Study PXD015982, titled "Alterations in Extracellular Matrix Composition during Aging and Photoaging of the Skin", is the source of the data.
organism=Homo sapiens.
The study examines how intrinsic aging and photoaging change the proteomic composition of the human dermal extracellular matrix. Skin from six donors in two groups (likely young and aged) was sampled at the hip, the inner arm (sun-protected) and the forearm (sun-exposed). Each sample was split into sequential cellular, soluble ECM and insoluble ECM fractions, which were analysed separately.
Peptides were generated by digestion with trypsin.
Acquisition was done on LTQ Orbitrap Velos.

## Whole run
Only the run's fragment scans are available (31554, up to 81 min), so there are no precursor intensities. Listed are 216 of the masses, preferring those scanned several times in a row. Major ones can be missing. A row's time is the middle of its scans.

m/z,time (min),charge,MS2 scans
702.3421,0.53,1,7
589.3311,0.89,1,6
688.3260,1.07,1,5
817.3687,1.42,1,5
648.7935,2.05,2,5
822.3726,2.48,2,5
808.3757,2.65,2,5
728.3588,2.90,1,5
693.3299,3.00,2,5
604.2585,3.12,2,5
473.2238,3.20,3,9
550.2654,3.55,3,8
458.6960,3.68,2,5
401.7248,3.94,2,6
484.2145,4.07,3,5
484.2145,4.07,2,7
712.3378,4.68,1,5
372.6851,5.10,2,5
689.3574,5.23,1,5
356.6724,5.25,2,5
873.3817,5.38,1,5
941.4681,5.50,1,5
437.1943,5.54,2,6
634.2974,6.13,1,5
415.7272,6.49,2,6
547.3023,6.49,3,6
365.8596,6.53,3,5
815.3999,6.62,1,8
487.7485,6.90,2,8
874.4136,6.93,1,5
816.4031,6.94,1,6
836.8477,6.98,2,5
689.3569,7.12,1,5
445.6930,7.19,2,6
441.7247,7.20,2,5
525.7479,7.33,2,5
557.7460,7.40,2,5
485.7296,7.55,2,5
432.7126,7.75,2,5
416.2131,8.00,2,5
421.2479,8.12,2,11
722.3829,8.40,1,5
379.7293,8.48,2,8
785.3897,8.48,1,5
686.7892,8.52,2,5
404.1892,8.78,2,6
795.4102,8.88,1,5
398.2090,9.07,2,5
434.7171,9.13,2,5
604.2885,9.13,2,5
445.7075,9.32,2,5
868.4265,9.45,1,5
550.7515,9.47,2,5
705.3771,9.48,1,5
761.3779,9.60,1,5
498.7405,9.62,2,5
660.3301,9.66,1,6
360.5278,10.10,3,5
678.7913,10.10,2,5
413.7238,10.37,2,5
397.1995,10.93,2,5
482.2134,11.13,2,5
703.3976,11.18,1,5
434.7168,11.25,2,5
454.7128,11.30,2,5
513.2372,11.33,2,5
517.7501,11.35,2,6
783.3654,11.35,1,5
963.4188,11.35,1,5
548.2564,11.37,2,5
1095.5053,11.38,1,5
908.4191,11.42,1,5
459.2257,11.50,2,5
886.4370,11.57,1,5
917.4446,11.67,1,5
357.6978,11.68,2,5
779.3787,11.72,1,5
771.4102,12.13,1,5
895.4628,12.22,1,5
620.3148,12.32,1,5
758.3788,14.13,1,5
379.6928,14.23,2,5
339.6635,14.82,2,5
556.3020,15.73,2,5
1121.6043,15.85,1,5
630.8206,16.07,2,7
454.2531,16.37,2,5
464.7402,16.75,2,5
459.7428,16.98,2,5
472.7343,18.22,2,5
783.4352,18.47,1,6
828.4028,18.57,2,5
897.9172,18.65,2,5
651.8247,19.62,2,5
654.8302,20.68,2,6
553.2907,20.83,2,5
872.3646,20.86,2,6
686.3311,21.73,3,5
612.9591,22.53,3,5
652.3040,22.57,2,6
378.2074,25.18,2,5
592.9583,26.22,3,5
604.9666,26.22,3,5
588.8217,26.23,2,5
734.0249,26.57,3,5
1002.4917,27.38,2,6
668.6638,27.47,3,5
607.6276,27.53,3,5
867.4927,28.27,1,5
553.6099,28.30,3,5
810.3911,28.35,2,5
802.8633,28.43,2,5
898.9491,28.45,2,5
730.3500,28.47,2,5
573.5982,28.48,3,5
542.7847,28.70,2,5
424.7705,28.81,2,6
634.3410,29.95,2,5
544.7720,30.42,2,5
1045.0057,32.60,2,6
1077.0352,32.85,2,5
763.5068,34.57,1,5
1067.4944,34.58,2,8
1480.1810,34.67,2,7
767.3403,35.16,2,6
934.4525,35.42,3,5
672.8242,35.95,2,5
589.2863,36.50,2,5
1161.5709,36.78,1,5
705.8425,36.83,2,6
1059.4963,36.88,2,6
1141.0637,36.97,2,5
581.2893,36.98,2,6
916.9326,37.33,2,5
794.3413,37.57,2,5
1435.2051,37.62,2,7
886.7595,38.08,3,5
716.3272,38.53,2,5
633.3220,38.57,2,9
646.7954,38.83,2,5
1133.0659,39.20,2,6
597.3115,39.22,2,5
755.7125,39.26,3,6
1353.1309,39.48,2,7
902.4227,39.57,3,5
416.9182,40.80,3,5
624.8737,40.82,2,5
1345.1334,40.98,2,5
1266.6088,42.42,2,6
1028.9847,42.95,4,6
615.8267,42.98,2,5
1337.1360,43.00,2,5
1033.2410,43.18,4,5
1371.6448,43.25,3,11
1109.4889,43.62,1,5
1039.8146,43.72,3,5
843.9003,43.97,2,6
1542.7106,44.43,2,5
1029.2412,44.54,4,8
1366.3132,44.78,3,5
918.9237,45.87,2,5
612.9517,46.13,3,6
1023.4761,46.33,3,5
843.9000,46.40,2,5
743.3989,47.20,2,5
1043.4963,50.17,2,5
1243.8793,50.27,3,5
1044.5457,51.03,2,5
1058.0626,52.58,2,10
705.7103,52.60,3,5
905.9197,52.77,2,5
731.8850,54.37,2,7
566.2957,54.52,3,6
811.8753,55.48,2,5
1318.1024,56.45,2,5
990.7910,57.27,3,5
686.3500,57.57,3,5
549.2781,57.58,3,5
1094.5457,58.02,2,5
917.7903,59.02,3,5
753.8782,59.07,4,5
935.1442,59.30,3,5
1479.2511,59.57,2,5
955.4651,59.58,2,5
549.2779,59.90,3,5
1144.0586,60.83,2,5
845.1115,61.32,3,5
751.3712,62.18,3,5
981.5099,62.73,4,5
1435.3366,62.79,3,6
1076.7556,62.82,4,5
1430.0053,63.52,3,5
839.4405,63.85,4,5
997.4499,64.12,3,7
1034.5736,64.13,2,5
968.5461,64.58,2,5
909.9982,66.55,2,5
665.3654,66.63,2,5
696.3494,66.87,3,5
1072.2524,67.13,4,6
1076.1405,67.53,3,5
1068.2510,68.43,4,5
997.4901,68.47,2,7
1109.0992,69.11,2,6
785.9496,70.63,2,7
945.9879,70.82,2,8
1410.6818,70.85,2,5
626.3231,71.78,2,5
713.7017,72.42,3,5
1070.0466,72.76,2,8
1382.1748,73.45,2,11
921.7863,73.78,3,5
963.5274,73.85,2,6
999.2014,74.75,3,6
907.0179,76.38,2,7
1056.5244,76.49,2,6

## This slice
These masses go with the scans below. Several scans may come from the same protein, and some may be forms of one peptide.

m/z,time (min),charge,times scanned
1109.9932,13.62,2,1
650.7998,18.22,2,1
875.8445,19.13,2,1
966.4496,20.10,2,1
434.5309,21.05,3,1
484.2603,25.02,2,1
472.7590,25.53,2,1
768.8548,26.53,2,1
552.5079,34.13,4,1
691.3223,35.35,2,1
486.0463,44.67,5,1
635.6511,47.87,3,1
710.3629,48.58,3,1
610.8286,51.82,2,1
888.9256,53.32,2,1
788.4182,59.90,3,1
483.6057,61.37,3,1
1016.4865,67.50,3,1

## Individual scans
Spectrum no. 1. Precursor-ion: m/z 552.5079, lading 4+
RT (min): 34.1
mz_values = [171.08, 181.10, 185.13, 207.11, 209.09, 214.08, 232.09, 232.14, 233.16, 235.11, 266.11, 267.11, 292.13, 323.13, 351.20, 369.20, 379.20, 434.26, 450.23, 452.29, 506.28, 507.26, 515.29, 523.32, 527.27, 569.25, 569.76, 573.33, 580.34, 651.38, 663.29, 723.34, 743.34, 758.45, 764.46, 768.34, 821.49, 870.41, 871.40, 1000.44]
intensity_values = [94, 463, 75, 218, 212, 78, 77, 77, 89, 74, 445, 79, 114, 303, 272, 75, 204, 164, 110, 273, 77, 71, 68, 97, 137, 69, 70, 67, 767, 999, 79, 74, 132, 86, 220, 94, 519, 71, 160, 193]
First choice: SGSFIYQVSTHEQSESAHGR
Probability correct: 45%
Other possibilities: SGSFLYQVSTHEQSESAHGR, 45%
Leucine and isoleucine cannot be told apart here.
From: Filaggrin (FLG, P20930)
Fragment assignments, assuming the first:
ion	m/z
b3-18	214.08
b3	232.09
y2	232.14
y3	369.20
y5	527.27
y10^2	569.25
y10^2 M+1	569.76
y12^2	663.29
y7	743.34
y14-17^2	768.34
y8	871.40
y9	1000.44

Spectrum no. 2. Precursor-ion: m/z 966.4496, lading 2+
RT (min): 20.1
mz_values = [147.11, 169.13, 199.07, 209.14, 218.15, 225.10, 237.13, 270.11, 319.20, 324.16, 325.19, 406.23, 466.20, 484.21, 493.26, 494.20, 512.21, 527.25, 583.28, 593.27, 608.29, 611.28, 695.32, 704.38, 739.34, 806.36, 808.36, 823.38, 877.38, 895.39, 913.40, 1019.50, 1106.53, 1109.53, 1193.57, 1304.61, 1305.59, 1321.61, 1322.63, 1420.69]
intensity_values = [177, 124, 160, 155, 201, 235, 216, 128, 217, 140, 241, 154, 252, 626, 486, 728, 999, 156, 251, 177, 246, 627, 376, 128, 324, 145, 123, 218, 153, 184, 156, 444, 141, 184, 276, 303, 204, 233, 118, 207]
First choice: DTASHVQSSPVQSDSSTAK
Probability correct: 99%
From: Filaggrin (FLG, P20930)
Fragment assignments:
ion	m/z
y1	147.11
b2-18	199.07
internal-HV-28	209.14
y2	218.15
internal-SH	225.10
internal-HV	237.13
b3-18	270.11
y3	319.20
internal-SHV	324.16
internal-PVQ	325.19
y4	406.23
a5	484.21
y5	493.26
b5-18	494.20
b5	512.21
internal-PVQSD	527.25
a6	583.28
b6-18	593.27
y6	608.29
b6	611.28
y7	695.32
b7	739.34
y8-17	806.36
b8-18	808.36
y8	823.38
b9-18	895.39
b9	913.40
y10	1019.50
y11	1106.53
b11	1109.53
y12	1193.57
y13-17	1304.61
y14	1420.69

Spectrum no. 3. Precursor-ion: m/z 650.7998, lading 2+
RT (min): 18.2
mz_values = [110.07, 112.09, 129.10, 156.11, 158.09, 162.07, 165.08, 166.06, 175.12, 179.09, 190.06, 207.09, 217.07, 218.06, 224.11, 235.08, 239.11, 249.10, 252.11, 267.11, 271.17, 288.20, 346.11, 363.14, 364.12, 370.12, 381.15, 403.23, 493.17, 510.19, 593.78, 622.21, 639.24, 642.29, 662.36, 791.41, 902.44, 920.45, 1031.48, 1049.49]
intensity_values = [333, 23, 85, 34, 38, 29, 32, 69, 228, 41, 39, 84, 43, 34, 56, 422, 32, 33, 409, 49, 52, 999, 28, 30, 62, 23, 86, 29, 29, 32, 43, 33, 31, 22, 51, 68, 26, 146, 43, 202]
First choice: NHEEEMKDLR
Probability correct: 99%
From: Keratin, type I cytoskeletal 10 (KRT10, P13645) (or a close relative)
Fragment assignments:
ion	m/z
immonium H	110.07
immonium R-17	112.09
y1-17	158.09
y1	175.12
a2	224.11
b2-17	235.08
internal-HE-28	239.11
internal-HE-18	249.10
b2	252.11
internal-HE	267.11
y2-17	271.17
y2	288.20
b3-18	363.14
b3-17	364.12
b3	381.15
y3	403.23
b4-17	493.17
b4	510.19
y9^2	593.78
b5-17	622.21
b5	639.24
prec-17^2	642.29
y5	662.36
y6	791.41
y7-18	902.44
y7	920.45
y8-18	1031.48
y8	1049.49

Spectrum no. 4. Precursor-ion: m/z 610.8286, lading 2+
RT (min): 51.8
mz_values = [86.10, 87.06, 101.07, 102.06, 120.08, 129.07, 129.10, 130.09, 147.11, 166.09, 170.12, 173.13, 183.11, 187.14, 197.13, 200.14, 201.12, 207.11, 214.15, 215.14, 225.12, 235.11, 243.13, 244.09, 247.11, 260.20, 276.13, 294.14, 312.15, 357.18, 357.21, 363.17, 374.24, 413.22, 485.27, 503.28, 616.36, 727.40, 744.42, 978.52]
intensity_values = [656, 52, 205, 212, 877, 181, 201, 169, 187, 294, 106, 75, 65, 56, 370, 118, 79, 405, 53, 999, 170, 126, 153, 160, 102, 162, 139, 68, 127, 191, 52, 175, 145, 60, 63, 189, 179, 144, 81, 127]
First choice: EISFQIENIK
Probability correct: 99%
From: Collagen alpha-6(VI) chain (COL6A6, A6NMZ7)
Fragment assignments:
ion	m/z
immonium L/I	86.10
immonium N	87.06
immonium Q	101.07
a1	102.06
immonium F	120.08
y1-18	129.10
y1-17	130.09
y1	147.11
internal-IS-28	173.13
internal-IS-18	183.11
internal-IS	201.12
internal-SF-28	207.11
a2	215.14
b2-18	225.12
internal-SF	235.11
b2	243.13
internal-EN	244.09
y2	260.20
internal-FQ	276.13
b3-18	312.15
internal-IEN	357.18
y3-17	357.21
internal-SFQ	363.17
y3	374.24
y4-18	485.27
y4	503.28
y5	616.36
y6-17	727.40
y6	744.42
y8	978.52

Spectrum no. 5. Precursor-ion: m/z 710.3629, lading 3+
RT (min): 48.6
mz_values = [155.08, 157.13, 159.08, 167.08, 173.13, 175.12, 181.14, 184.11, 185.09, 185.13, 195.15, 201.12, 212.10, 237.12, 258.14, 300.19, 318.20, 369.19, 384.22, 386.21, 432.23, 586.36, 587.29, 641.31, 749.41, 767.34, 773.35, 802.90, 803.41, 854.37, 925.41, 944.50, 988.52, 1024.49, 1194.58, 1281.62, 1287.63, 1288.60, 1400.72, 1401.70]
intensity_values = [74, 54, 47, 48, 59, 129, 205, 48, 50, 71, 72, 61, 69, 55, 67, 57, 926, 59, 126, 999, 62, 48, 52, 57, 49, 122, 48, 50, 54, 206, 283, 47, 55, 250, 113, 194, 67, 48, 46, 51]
First choice: LAQTYGTLSGLVASHEDPNR
Probability correct: 90%
From: EMILIN-3 (EMILIN3, Q9NT22)
Fragment assignments:
ion	m/z
a2	157.13
internal-GT	159.08
internal-LS-28	173.13
y1	175.12
internal-PN-28	184.11
b2	185.13
internal-LS	201.12
internal-PN	212.10
internal-LSG	258.14
y3-17	369.19
y3	386.21
y12^2	641.31
y6	767.34
y7	854.37
y8	925.41
y9	1024.49
y11	1194.58
y12	1281.62

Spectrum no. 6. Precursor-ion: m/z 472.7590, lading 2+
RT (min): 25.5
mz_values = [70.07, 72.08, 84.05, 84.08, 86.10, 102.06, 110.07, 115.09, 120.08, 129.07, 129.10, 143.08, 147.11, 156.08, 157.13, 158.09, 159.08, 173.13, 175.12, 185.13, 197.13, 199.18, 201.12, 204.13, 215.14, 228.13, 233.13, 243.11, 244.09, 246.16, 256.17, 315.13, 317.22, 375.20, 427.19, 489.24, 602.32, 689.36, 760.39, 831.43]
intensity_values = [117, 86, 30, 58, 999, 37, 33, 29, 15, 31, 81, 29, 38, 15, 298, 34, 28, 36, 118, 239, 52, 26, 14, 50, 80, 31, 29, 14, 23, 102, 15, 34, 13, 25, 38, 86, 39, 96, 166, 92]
First choice: LAASLNEAR
Probability correct: 99%
From: Laminin subunit alpha-3 (LAMA3, Q16787)
Fragment assignments:
ion	m/z
immonium E-18	84.05
immonium L/I	86.10
immonium E	102.06
internal-AA-28	115.09
internal-AA	143.08
a2	157.13
y1-17	158.09
internal-AS	159.08
internal-SL-28	173.13
y1	175.12
b2	185.13
internal-SL	201.12
internal-LN	228.13
internal-NE	244.09
y2	246.16
b3	256.17
internal-NEA	315.13
y3	375.20
y4	489.24
y5	602.32
y6	689.36
y7	760.39
y8	831.43

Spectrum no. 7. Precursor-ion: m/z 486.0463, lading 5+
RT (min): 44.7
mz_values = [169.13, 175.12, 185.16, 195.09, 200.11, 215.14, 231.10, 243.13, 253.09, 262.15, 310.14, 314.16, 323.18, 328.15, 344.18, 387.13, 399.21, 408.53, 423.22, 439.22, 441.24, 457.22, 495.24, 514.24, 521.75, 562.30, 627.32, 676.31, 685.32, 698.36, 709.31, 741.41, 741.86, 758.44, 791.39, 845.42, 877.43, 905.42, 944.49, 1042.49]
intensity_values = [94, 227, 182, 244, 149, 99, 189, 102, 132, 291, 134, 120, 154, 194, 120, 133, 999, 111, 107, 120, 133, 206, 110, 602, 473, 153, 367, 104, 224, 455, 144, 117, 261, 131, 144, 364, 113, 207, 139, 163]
First choice: HGKPEC(cam)PVHPTELVFALDHSR
Probability correct: 99%
From: Collagen alpha-6(VI) chain (COL6A6, A6NMZ7)
Fragment assignments:
ion	m/z
y1	175.12
b2	195.09
y3^2	200.11
internal-EL-28	215.14
internal-TE	231.10
internal-EL	243.13
internal-DH	253.09
y2	262.15
internal-PTE-18	310.14
y5^2	314.16
b3	323.18
internal-PTE	328.15
internal-TEL	344.18
internal-PEC(cam)	387.13
y3	399.21
y7^2	423.22
internal-PTEL	441.24
b12^3	457.22
y4	514.24
b9^2	521.75
y5	627.32
b12-18^2	676.31
b12^2	685.32
y6	698.36
b6	709.31
b13^2	741.86
b14^2	791.39
y7	845.42
a8	877.43
b8	905.42
y8	944.49
b9	1042.49

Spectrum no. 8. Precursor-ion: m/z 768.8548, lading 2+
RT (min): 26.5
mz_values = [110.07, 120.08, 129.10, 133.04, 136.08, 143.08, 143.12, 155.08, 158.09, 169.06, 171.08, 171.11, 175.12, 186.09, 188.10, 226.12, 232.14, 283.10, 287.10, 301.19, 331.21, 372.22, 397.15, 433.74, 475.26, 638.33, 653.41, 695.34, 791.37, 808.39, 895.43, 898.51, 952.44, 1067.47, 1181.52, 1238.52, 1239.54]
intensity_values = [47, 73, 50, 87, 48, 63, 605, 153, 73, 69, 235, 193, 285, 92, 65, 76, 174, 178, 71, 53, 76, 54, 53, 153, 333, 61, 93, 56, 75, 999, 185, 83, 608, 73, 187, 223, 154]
First choice: GLQGNDGSP(ox)GYGSVGR
Probability correct: 90%
From: Collagen alpha-6(VI) chain (COL6A6, A6NMZ7)
Fragment assignments:
ion	m/z
immonium Y	136.08
internal-P(ox)G-28	143.08
a2	143.12
y1-17	158.09
internal-P(ox)G	171.08
b2	171.11
y1	175.12
internal-QG	186.09
y2	232.14
internal-GND	287.10
y3	331.21
y5	475.26
y6	638.33
y7	695.34
y8-17	791.37
y8	808.39
y9	895.43
y10	952.44
y11	1067.47
y12	1181.52
y13	1238.52

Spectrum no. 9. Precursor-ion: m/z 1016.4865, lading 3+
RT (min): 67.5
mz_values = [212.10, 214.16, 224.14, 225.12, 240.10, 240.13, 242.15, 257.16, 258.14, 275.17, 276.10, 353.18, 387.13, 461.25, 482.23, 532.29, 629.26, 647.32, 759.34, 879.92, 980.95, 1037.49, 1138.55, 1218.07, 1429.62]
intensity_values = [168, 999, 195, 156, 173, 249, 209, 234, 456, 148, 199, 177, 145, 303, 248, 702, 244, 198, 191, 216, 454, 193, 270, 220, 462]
First choice: QIEQM(ox)QSLISDAEERGEQALQDAWQK
Probability correct: 90%
From: Keratin, type II cytoskeletal 1b (KRT77, Q7Z794) (or a close relative)
Fragment assignments:
ion	m/z
a2	214.16
b2-18	224.14
b2-17	225.12
b2	242.15
y2-18	257.16
y2-17	258.14
y2	275.17
internal-QM(ox)	276.10
b3-18	353.18
y3	461.25
b4-17	482.23
y4	532.29
b5-17	629.26
y5	647.32
y15^2	879.92
b17^2	980.95
y18^2	1037.49

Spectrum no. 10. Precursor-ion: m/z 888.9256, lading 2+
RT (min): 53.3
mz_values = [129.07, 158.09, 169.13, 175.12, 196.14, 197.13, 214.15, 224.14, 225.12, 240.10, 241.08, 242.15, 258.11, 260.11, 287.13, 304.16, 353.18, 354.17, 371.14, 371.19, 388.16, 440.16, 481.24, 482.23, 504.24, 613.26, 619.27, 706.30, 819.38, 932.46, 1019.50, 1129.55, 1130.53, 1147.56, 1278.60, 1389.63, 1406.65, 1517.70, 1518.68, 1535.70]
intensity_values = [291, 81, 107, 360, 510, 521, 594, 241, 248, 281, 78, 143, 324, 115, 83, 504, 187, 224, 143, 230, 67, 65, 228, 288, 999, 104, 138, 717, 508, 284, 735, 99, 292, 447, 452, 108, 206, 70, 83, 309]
First choice: QIEQMQSLISDAEER
Probability correct: 99%
From: Keratin, type II cytoskeletal 1b (KRT77, Q7Z794) (or a close relative)
Fragment assignments:
ion	m/z
y1-17	158.09
y1	175.12
a2	214.15
b2-18	224.14
b2-17	225.12
internal-EQ-18	240.10
b2	242.15
internal-EQ	258.11
internal-QM	260.11
y2-17	287.13
y2	304.16
b3-18	353.18
b3-17	354.17
b3	371.19
internal-QMQ	388.16
b4-18	481.24
b4-17	482.23
y4	504.24
b5-17	613.26
y5	619.27
y6	706.30
y7	819.38
y8	932.46
y9	1019.50
y10-18	1129.55
y10-17	1130.53
y10	1147.56
y11	1278.60
y12-17	1389.63
y12	1406.65
y13-18	1517.70
y13-17	1518.68
y13	1535.70

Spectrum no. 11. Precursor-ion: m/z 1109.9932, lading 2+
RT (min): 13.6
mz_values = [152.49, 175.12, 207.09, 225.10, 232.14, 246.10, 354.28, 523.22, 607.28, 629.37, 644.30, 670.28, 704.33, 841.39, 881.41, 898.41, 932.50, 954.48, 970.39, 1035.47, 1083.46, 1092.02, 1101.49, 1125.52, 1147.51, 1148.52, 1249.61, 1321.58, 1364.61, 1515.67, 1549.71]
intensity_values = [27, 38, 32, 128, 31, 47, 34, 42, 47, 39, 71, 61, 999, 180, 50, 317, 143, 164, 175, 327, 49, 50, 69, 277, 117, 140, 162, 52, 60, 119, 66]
First choice: HSTSQEGQDTIHGHPGSSSGGR
Probability correct: 99%
From: Filaggrin (FLG, P20930)
Fragment assignments:
ion	m/z
y1	175.12
b2-18	207.09
b2	225.10
y2	232.14
b5-18	523.22
y7	607.28
b6	670.28
y8	704.33
y9	841.39
y10	898.41
b9	970.39
y11	1035.47
prec-17^2	1101.49
y13	1249.61
b12	1321.58
y14	1364.61
b14	1515.67
y16	1549.71

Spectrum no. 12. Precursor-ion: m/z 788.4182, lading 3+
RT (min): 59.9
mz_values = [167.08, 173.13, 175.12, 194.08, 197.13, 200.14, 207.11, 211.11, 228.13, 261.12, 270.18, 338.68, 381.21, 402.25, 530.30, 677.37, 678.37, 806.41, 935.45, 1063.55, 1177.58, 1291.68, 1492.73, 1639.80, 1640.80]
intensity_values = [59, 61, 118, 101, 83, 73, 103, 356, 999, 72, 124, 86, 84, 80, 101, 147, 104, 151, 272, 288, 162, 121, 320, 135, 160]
First choice: VQIGVVQFSDINKEEFQLNR
Probability correct: 99%
From: Collagen alpha-6(VI) chain (COL6A6, A6NMZ7)
Fragment assignments:
ion	m/z
y1	175.12
a2	200.14
b2-17	211.11
b2	228.13
internal-IGV	270.18
b4-17	381.21
y3	402.25
y4	530.30
y5	677.37
y6	806.41
y7	935.45
y8	1063.55
y9	1177.58
y12	1492.73
y13	1639.80
y13 M+1	1640.80

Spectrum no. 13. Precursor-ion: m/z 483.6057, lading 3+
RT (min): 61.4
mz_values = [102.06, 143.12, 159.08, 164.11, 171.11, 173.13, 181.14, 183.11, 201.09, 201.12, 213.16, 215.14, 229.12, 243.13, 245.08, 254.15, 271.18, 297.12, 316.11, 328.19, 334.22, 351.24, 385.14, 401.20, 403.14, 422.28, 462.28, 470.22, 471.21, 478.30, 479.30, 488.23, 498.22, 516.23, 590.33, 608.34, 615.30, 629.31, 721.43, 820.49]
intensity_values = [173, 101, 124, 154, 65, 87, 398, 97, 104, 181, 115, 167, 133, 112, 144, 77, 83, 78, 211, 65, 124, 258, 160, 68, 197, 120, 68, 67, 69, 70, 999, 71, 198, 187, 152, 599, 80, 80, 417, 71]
First choice: LSAEDLVLEGAGLR(+6)
Probability correct: 99%
From: Laminin subunit gamma-1 (LAMC1, P11047)
Fragment assignments:
ion	m/z
immonium E	102.06
internal-GL-28	143.12
internal-SA	159.08
y1-17	164.11
internal-GL	171.11
a2	173.13
y1	181.14
b2-18	183.11
internal-AE	201.09
b2	201.12
internal-LV	213.16
internal-LE-28	215.14
internal-DL	229.12
internal-LE	243.13
internal-ED	245.08
b3-18	254.15
internal-AED	316.11
internal-DLV	328.19
y3-17	334.22
y3	351.24
b4	401.20
internal-SAED	403.14
y4	422.28
y5-17	462.28
y5	479.30
a5	488.23
b5-18	498.22
b5	516.23
y6-18	590.33
y6	608.34
b6	629.31
y7	721.43
y8	820.49

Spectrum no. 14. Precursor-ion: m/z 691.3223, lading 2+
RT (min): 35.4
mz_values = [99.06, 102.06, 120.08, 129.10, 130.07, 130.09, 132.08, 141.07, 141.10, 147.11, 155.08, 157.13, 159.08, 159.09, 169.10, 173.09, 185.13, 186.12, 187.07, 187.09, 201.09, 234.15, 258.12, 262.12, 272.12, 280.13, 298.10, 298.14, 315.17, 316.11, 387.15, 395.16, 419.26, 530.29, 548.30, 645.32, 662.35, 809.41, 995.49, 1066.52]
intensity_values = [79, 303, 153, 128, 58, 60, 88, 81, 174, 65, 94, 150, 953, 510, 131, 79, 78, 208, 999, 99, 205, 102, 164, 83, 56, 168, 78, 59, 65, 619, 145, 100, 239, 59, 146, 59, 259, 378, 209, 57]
First choice: DAEAWFNEK(cam)SK
Probability correct: 75%
Other possibilities: anything else, 25%
From: Keratin, type I cytoskeletal 10 (KRT10, P13645) (or a close relative), if the peptide is right
Fragment assignments:
ion	m/z
immonium E	102.06
immonium F	120.08
y1-18	129.10
y1-17	130.09
y1	147.11
a2	159.08
immonium W	159.09
internal-AE-28	173.09
b2	187.07
internal-AE	201.09
y2	234.15
internal-AW	258.12
internal-FN	262.12
internal-AEA	272.12
b3-18	298.10
internal-EK(cam)	315.17
b3	316.11
b4	387.15
y3	419.26
y4-18	530.29
y4	548.30
y5-17	645.32
y5	662.35
y6	809.41
y7	995.49
y8	1066.52

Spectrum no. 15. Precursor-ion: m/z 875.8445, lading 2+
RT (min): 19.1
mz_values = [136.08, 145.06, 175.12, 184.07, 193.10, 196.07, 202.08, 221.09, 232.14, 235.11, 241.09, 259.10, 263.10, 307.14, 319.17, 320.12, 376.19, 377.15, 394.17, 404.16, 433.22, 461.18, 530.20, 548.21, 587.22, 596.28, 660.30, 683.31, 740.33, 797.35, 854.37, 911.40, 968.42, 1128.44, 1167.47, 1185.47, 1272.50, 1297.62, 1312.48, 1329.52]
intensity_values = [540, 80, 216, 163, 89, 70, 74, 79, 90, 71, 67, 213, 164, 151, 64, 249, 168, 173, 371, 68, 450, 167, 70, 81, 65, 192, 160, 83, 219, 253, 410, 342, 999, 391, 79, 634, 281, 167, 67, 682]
First choice: SGGGYGSGC(cam)GGGGGSYGGSGR
Probability correct: 99%
From: Keratin, type II cytoskeletal 1b (KRT77, Q7Z794) (or a close relative)
Fragment assignments:
ion	m/z
immonium Y	136.08
b2	145.06
y1	175.12
b3-18	184.07
internal-GY-28	193.10
b3	202.08
internal-GY	221.09
y2	232.14
b4-18	241.09
b4	259.10
y3	319.17
y4	376.19
b5-18	404.16
y5	433.22
b6-18	461.18
b7-18	548.21
y6	596.28
y7	683.31
y8	740.33
y9	797.35
y10	854.37
y11	911.40
y12	968.42
y13	1128.44
y14-18	1167.47
y14	1185.47
y15	1272.50
y16-17	1312.48
y16	1329.52

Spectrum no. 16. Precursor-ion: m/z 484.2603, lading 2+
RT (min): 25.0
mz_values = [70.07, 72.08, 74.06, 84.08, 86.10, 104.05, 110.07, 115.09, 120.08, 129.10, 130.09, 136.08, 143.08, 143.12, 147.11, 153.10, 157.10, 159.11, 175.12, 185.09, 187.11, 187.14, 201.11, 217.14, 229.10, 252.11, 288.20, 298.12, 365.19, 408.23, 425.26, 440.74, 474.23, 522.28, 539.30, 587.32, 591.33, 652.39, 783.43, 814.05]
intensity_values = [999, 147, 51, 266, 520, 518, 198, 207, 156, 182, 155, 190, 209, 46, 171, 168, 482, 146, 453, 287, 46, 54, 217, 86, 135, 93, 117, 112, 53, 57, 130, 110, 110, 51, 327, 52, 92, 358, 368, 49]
First choice: SPMLNHLR
Probability correct: 99%
From: Collagen alpha-6(VI) chain (COL6A6, A6NMZ7)
Fragment assignments:
ion	m/z
immonium P	70.07
immonium L/I	86.10
immonium M	104.05
immonium H	110.07
a2	157.10
y1	175.12
b2	185.09
internal-PM-28	201.11
internal-PM	229.10
internal-NH	252.11
y2	288.20
b3-18	298.12
internal-LNH	365.19
y3-17	408.23
y3	425.26
y7^2	440.74
y4-17	522.28
y4	539.30
y5	652.39
y6	783.43

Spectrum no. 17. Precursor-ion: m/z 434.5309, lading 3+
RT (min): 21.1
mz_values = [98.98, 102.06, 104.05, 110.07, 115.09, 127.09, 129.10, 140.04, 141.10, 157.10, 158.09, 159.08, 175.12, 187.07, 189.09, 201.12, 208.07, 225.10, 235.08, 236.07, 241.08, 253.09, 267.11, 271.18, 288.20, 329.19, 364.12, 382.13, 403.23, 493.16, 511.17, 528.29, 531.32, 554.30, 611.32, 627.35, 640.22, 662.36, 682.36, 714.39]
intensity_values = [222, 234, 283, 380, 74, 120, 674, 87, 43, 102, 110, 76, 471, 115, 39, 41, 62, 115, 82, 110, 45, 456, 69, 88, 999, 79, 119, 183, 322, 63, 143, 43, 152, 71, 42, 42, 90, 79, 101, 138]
Compared with scan 3, this peptide measures about 0.99 Da heavier. Recurring here: that scan's y1, y2, y3 and y5. Moved by the same mass: that scan's b2 to 253.09, b3 to 382.13, b4 to 511.17, b5 to 640.22.
First choice: N(deam)HEEEMKDLR
Probability correct: 99%
From: Keratin, type I cytoskeletal 10 (KRT10, P13645) (or a close relative)
Fragment assignments:
ion	m/z
immonium E	102.06
immonium M	104.05
immonium H	110.07
y1-17	158.09
y1	175.12
a2	225.10
b2-18	235.08
b2-17	236.07
b2	253.09
internal-HE	267.11
y2-17	271.18
y2	288.20
b3-18	364.12
b3	382.13
y3	403.23
b4-18	493.16
b4	511.17
y4	531.32
b5	640.22
y5	662.36

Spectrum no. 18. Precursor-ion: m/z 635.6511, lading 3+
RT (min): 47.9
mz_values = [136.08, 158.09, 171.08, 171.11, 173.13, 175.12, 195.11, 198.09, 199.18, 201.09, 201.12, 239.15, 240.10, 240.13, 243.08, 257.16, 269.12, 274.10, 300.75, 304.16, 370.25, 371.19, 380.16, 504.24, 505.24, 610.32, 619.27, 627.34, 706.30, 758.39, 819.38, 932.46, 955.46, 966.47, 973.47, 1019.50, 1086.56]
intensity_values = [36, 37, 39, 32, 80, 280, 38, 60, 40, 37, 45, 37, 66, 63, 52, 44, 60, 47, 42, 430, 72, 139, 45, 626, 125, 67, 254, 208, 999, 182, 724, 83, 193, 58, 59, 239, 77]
Compared with scan 10, this peptide measures about 128.09 Da heavier. Recurring here: that scan's y1, y2, y4, y5, y6, y7, y8 and y9. Moved by the same mass: scan 10's b2 to 370.25 (b3 here).
First choice: KQIEQMQSLISDAEER
Probability correct: 99%
From: Keratin, type II cytoskeletal 1b (KRT77, Q7Z794) (or a close relative)
Fragment assignments:
ion	m/z
y1-17	158.09
internal-SL-28	173.13
y1	175.12
internal-AE	201.09
internal-SL	201.12
b2-18	239.15
b2-17	240.13
b2	257.16
internal-SDA	274.10
y2	304.16
b3	370.25
internal-QIE	371.19
y4	504.24
b5-17	610.32
y5	619.27
b5	627.34
y6	706.30
b6	758.39
y7	819.38
y8	932.46
b8-18	955.46
b8	973.47
y9	1019.50
b9	1086.56

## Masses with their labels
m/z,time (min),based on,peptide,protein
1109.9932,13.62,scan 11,HSTSQEGQDTIHGHPGSSSGGR,FLG
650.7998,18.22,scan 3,NHEEEMKDLR,KRT10 (or a close relative)
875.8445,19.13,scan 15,SGGGYGSGC(cam)GGGGGSYGGSGR,KRT77 (or a close relative)
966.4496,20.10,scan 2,DTASHVQSSPVQSDSSTAK,FLG
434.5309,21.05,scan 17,N(deam)HEEEMKDLR,KRT10 (or a close relative)
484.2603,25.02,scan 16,SPMLNHLR,COL6A6
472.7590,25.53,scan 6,LAASLNEAR,LAMA3
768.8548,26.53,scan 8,GLQGNDGSP(ox)GYGSVGR,COL6A6
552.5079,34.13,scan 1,SGSFIYQVSTHEQSESAHGR (I or L uncertain),FLG
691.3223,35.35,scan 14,DAEAWFNEK(cam)SK (uncertain),"KRT10 (or a close relative), if the peptide is right"
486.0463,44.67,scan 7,HGKPEC(cam)PVHPTELVFALDHSR,COL6A6
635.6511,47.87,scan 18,KQIEQMQSLISDAEER,KRT77 (or a close relative)
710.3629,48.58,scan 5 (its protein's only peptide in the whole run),LAQTYGTLSGLVASHEDPNR,EMILIN3 (rests on one peptide)
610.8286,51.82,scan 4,EISFQIENIK,COL6A6
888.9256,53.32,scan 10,QIEQMQSLISDAEER,KRT77 (or a close relative)
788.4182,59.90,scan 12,VQIGVVQFSDINKEEFQLNR,COL6A6
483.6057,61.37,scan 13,LSAEDLVLEGAGLR(+6),LAMC1
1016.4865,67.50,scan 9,QIEQM(ox)QSLISDAEERGEQALQDAWQK,KRT77 (or a close relative)

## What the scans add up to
- Scans 1, 2 and 11: 3 peptides of Filaggrin (FLG, P20930). These scans cover residues 1114-1133, 2452-2473 and 3908-3926 of its 4061 residues.
- Scans 4, 7, 8, 12 and 16: 5 peptides of Collagen alpha-6(VI) chain (COL6A6, A6NMZ7). These scans cover residues 88-95, 659-678, 1062-1071, 1645-1660 and 1746-1766 of its 2263 residues.
- Scans 9, 10, 15 and 18: 4 peptides of Keratin, type II cytoskeletal 1b (KRT77, Q7Z794). These scans cover residues 401-427 and 534-554 of its 578 residues.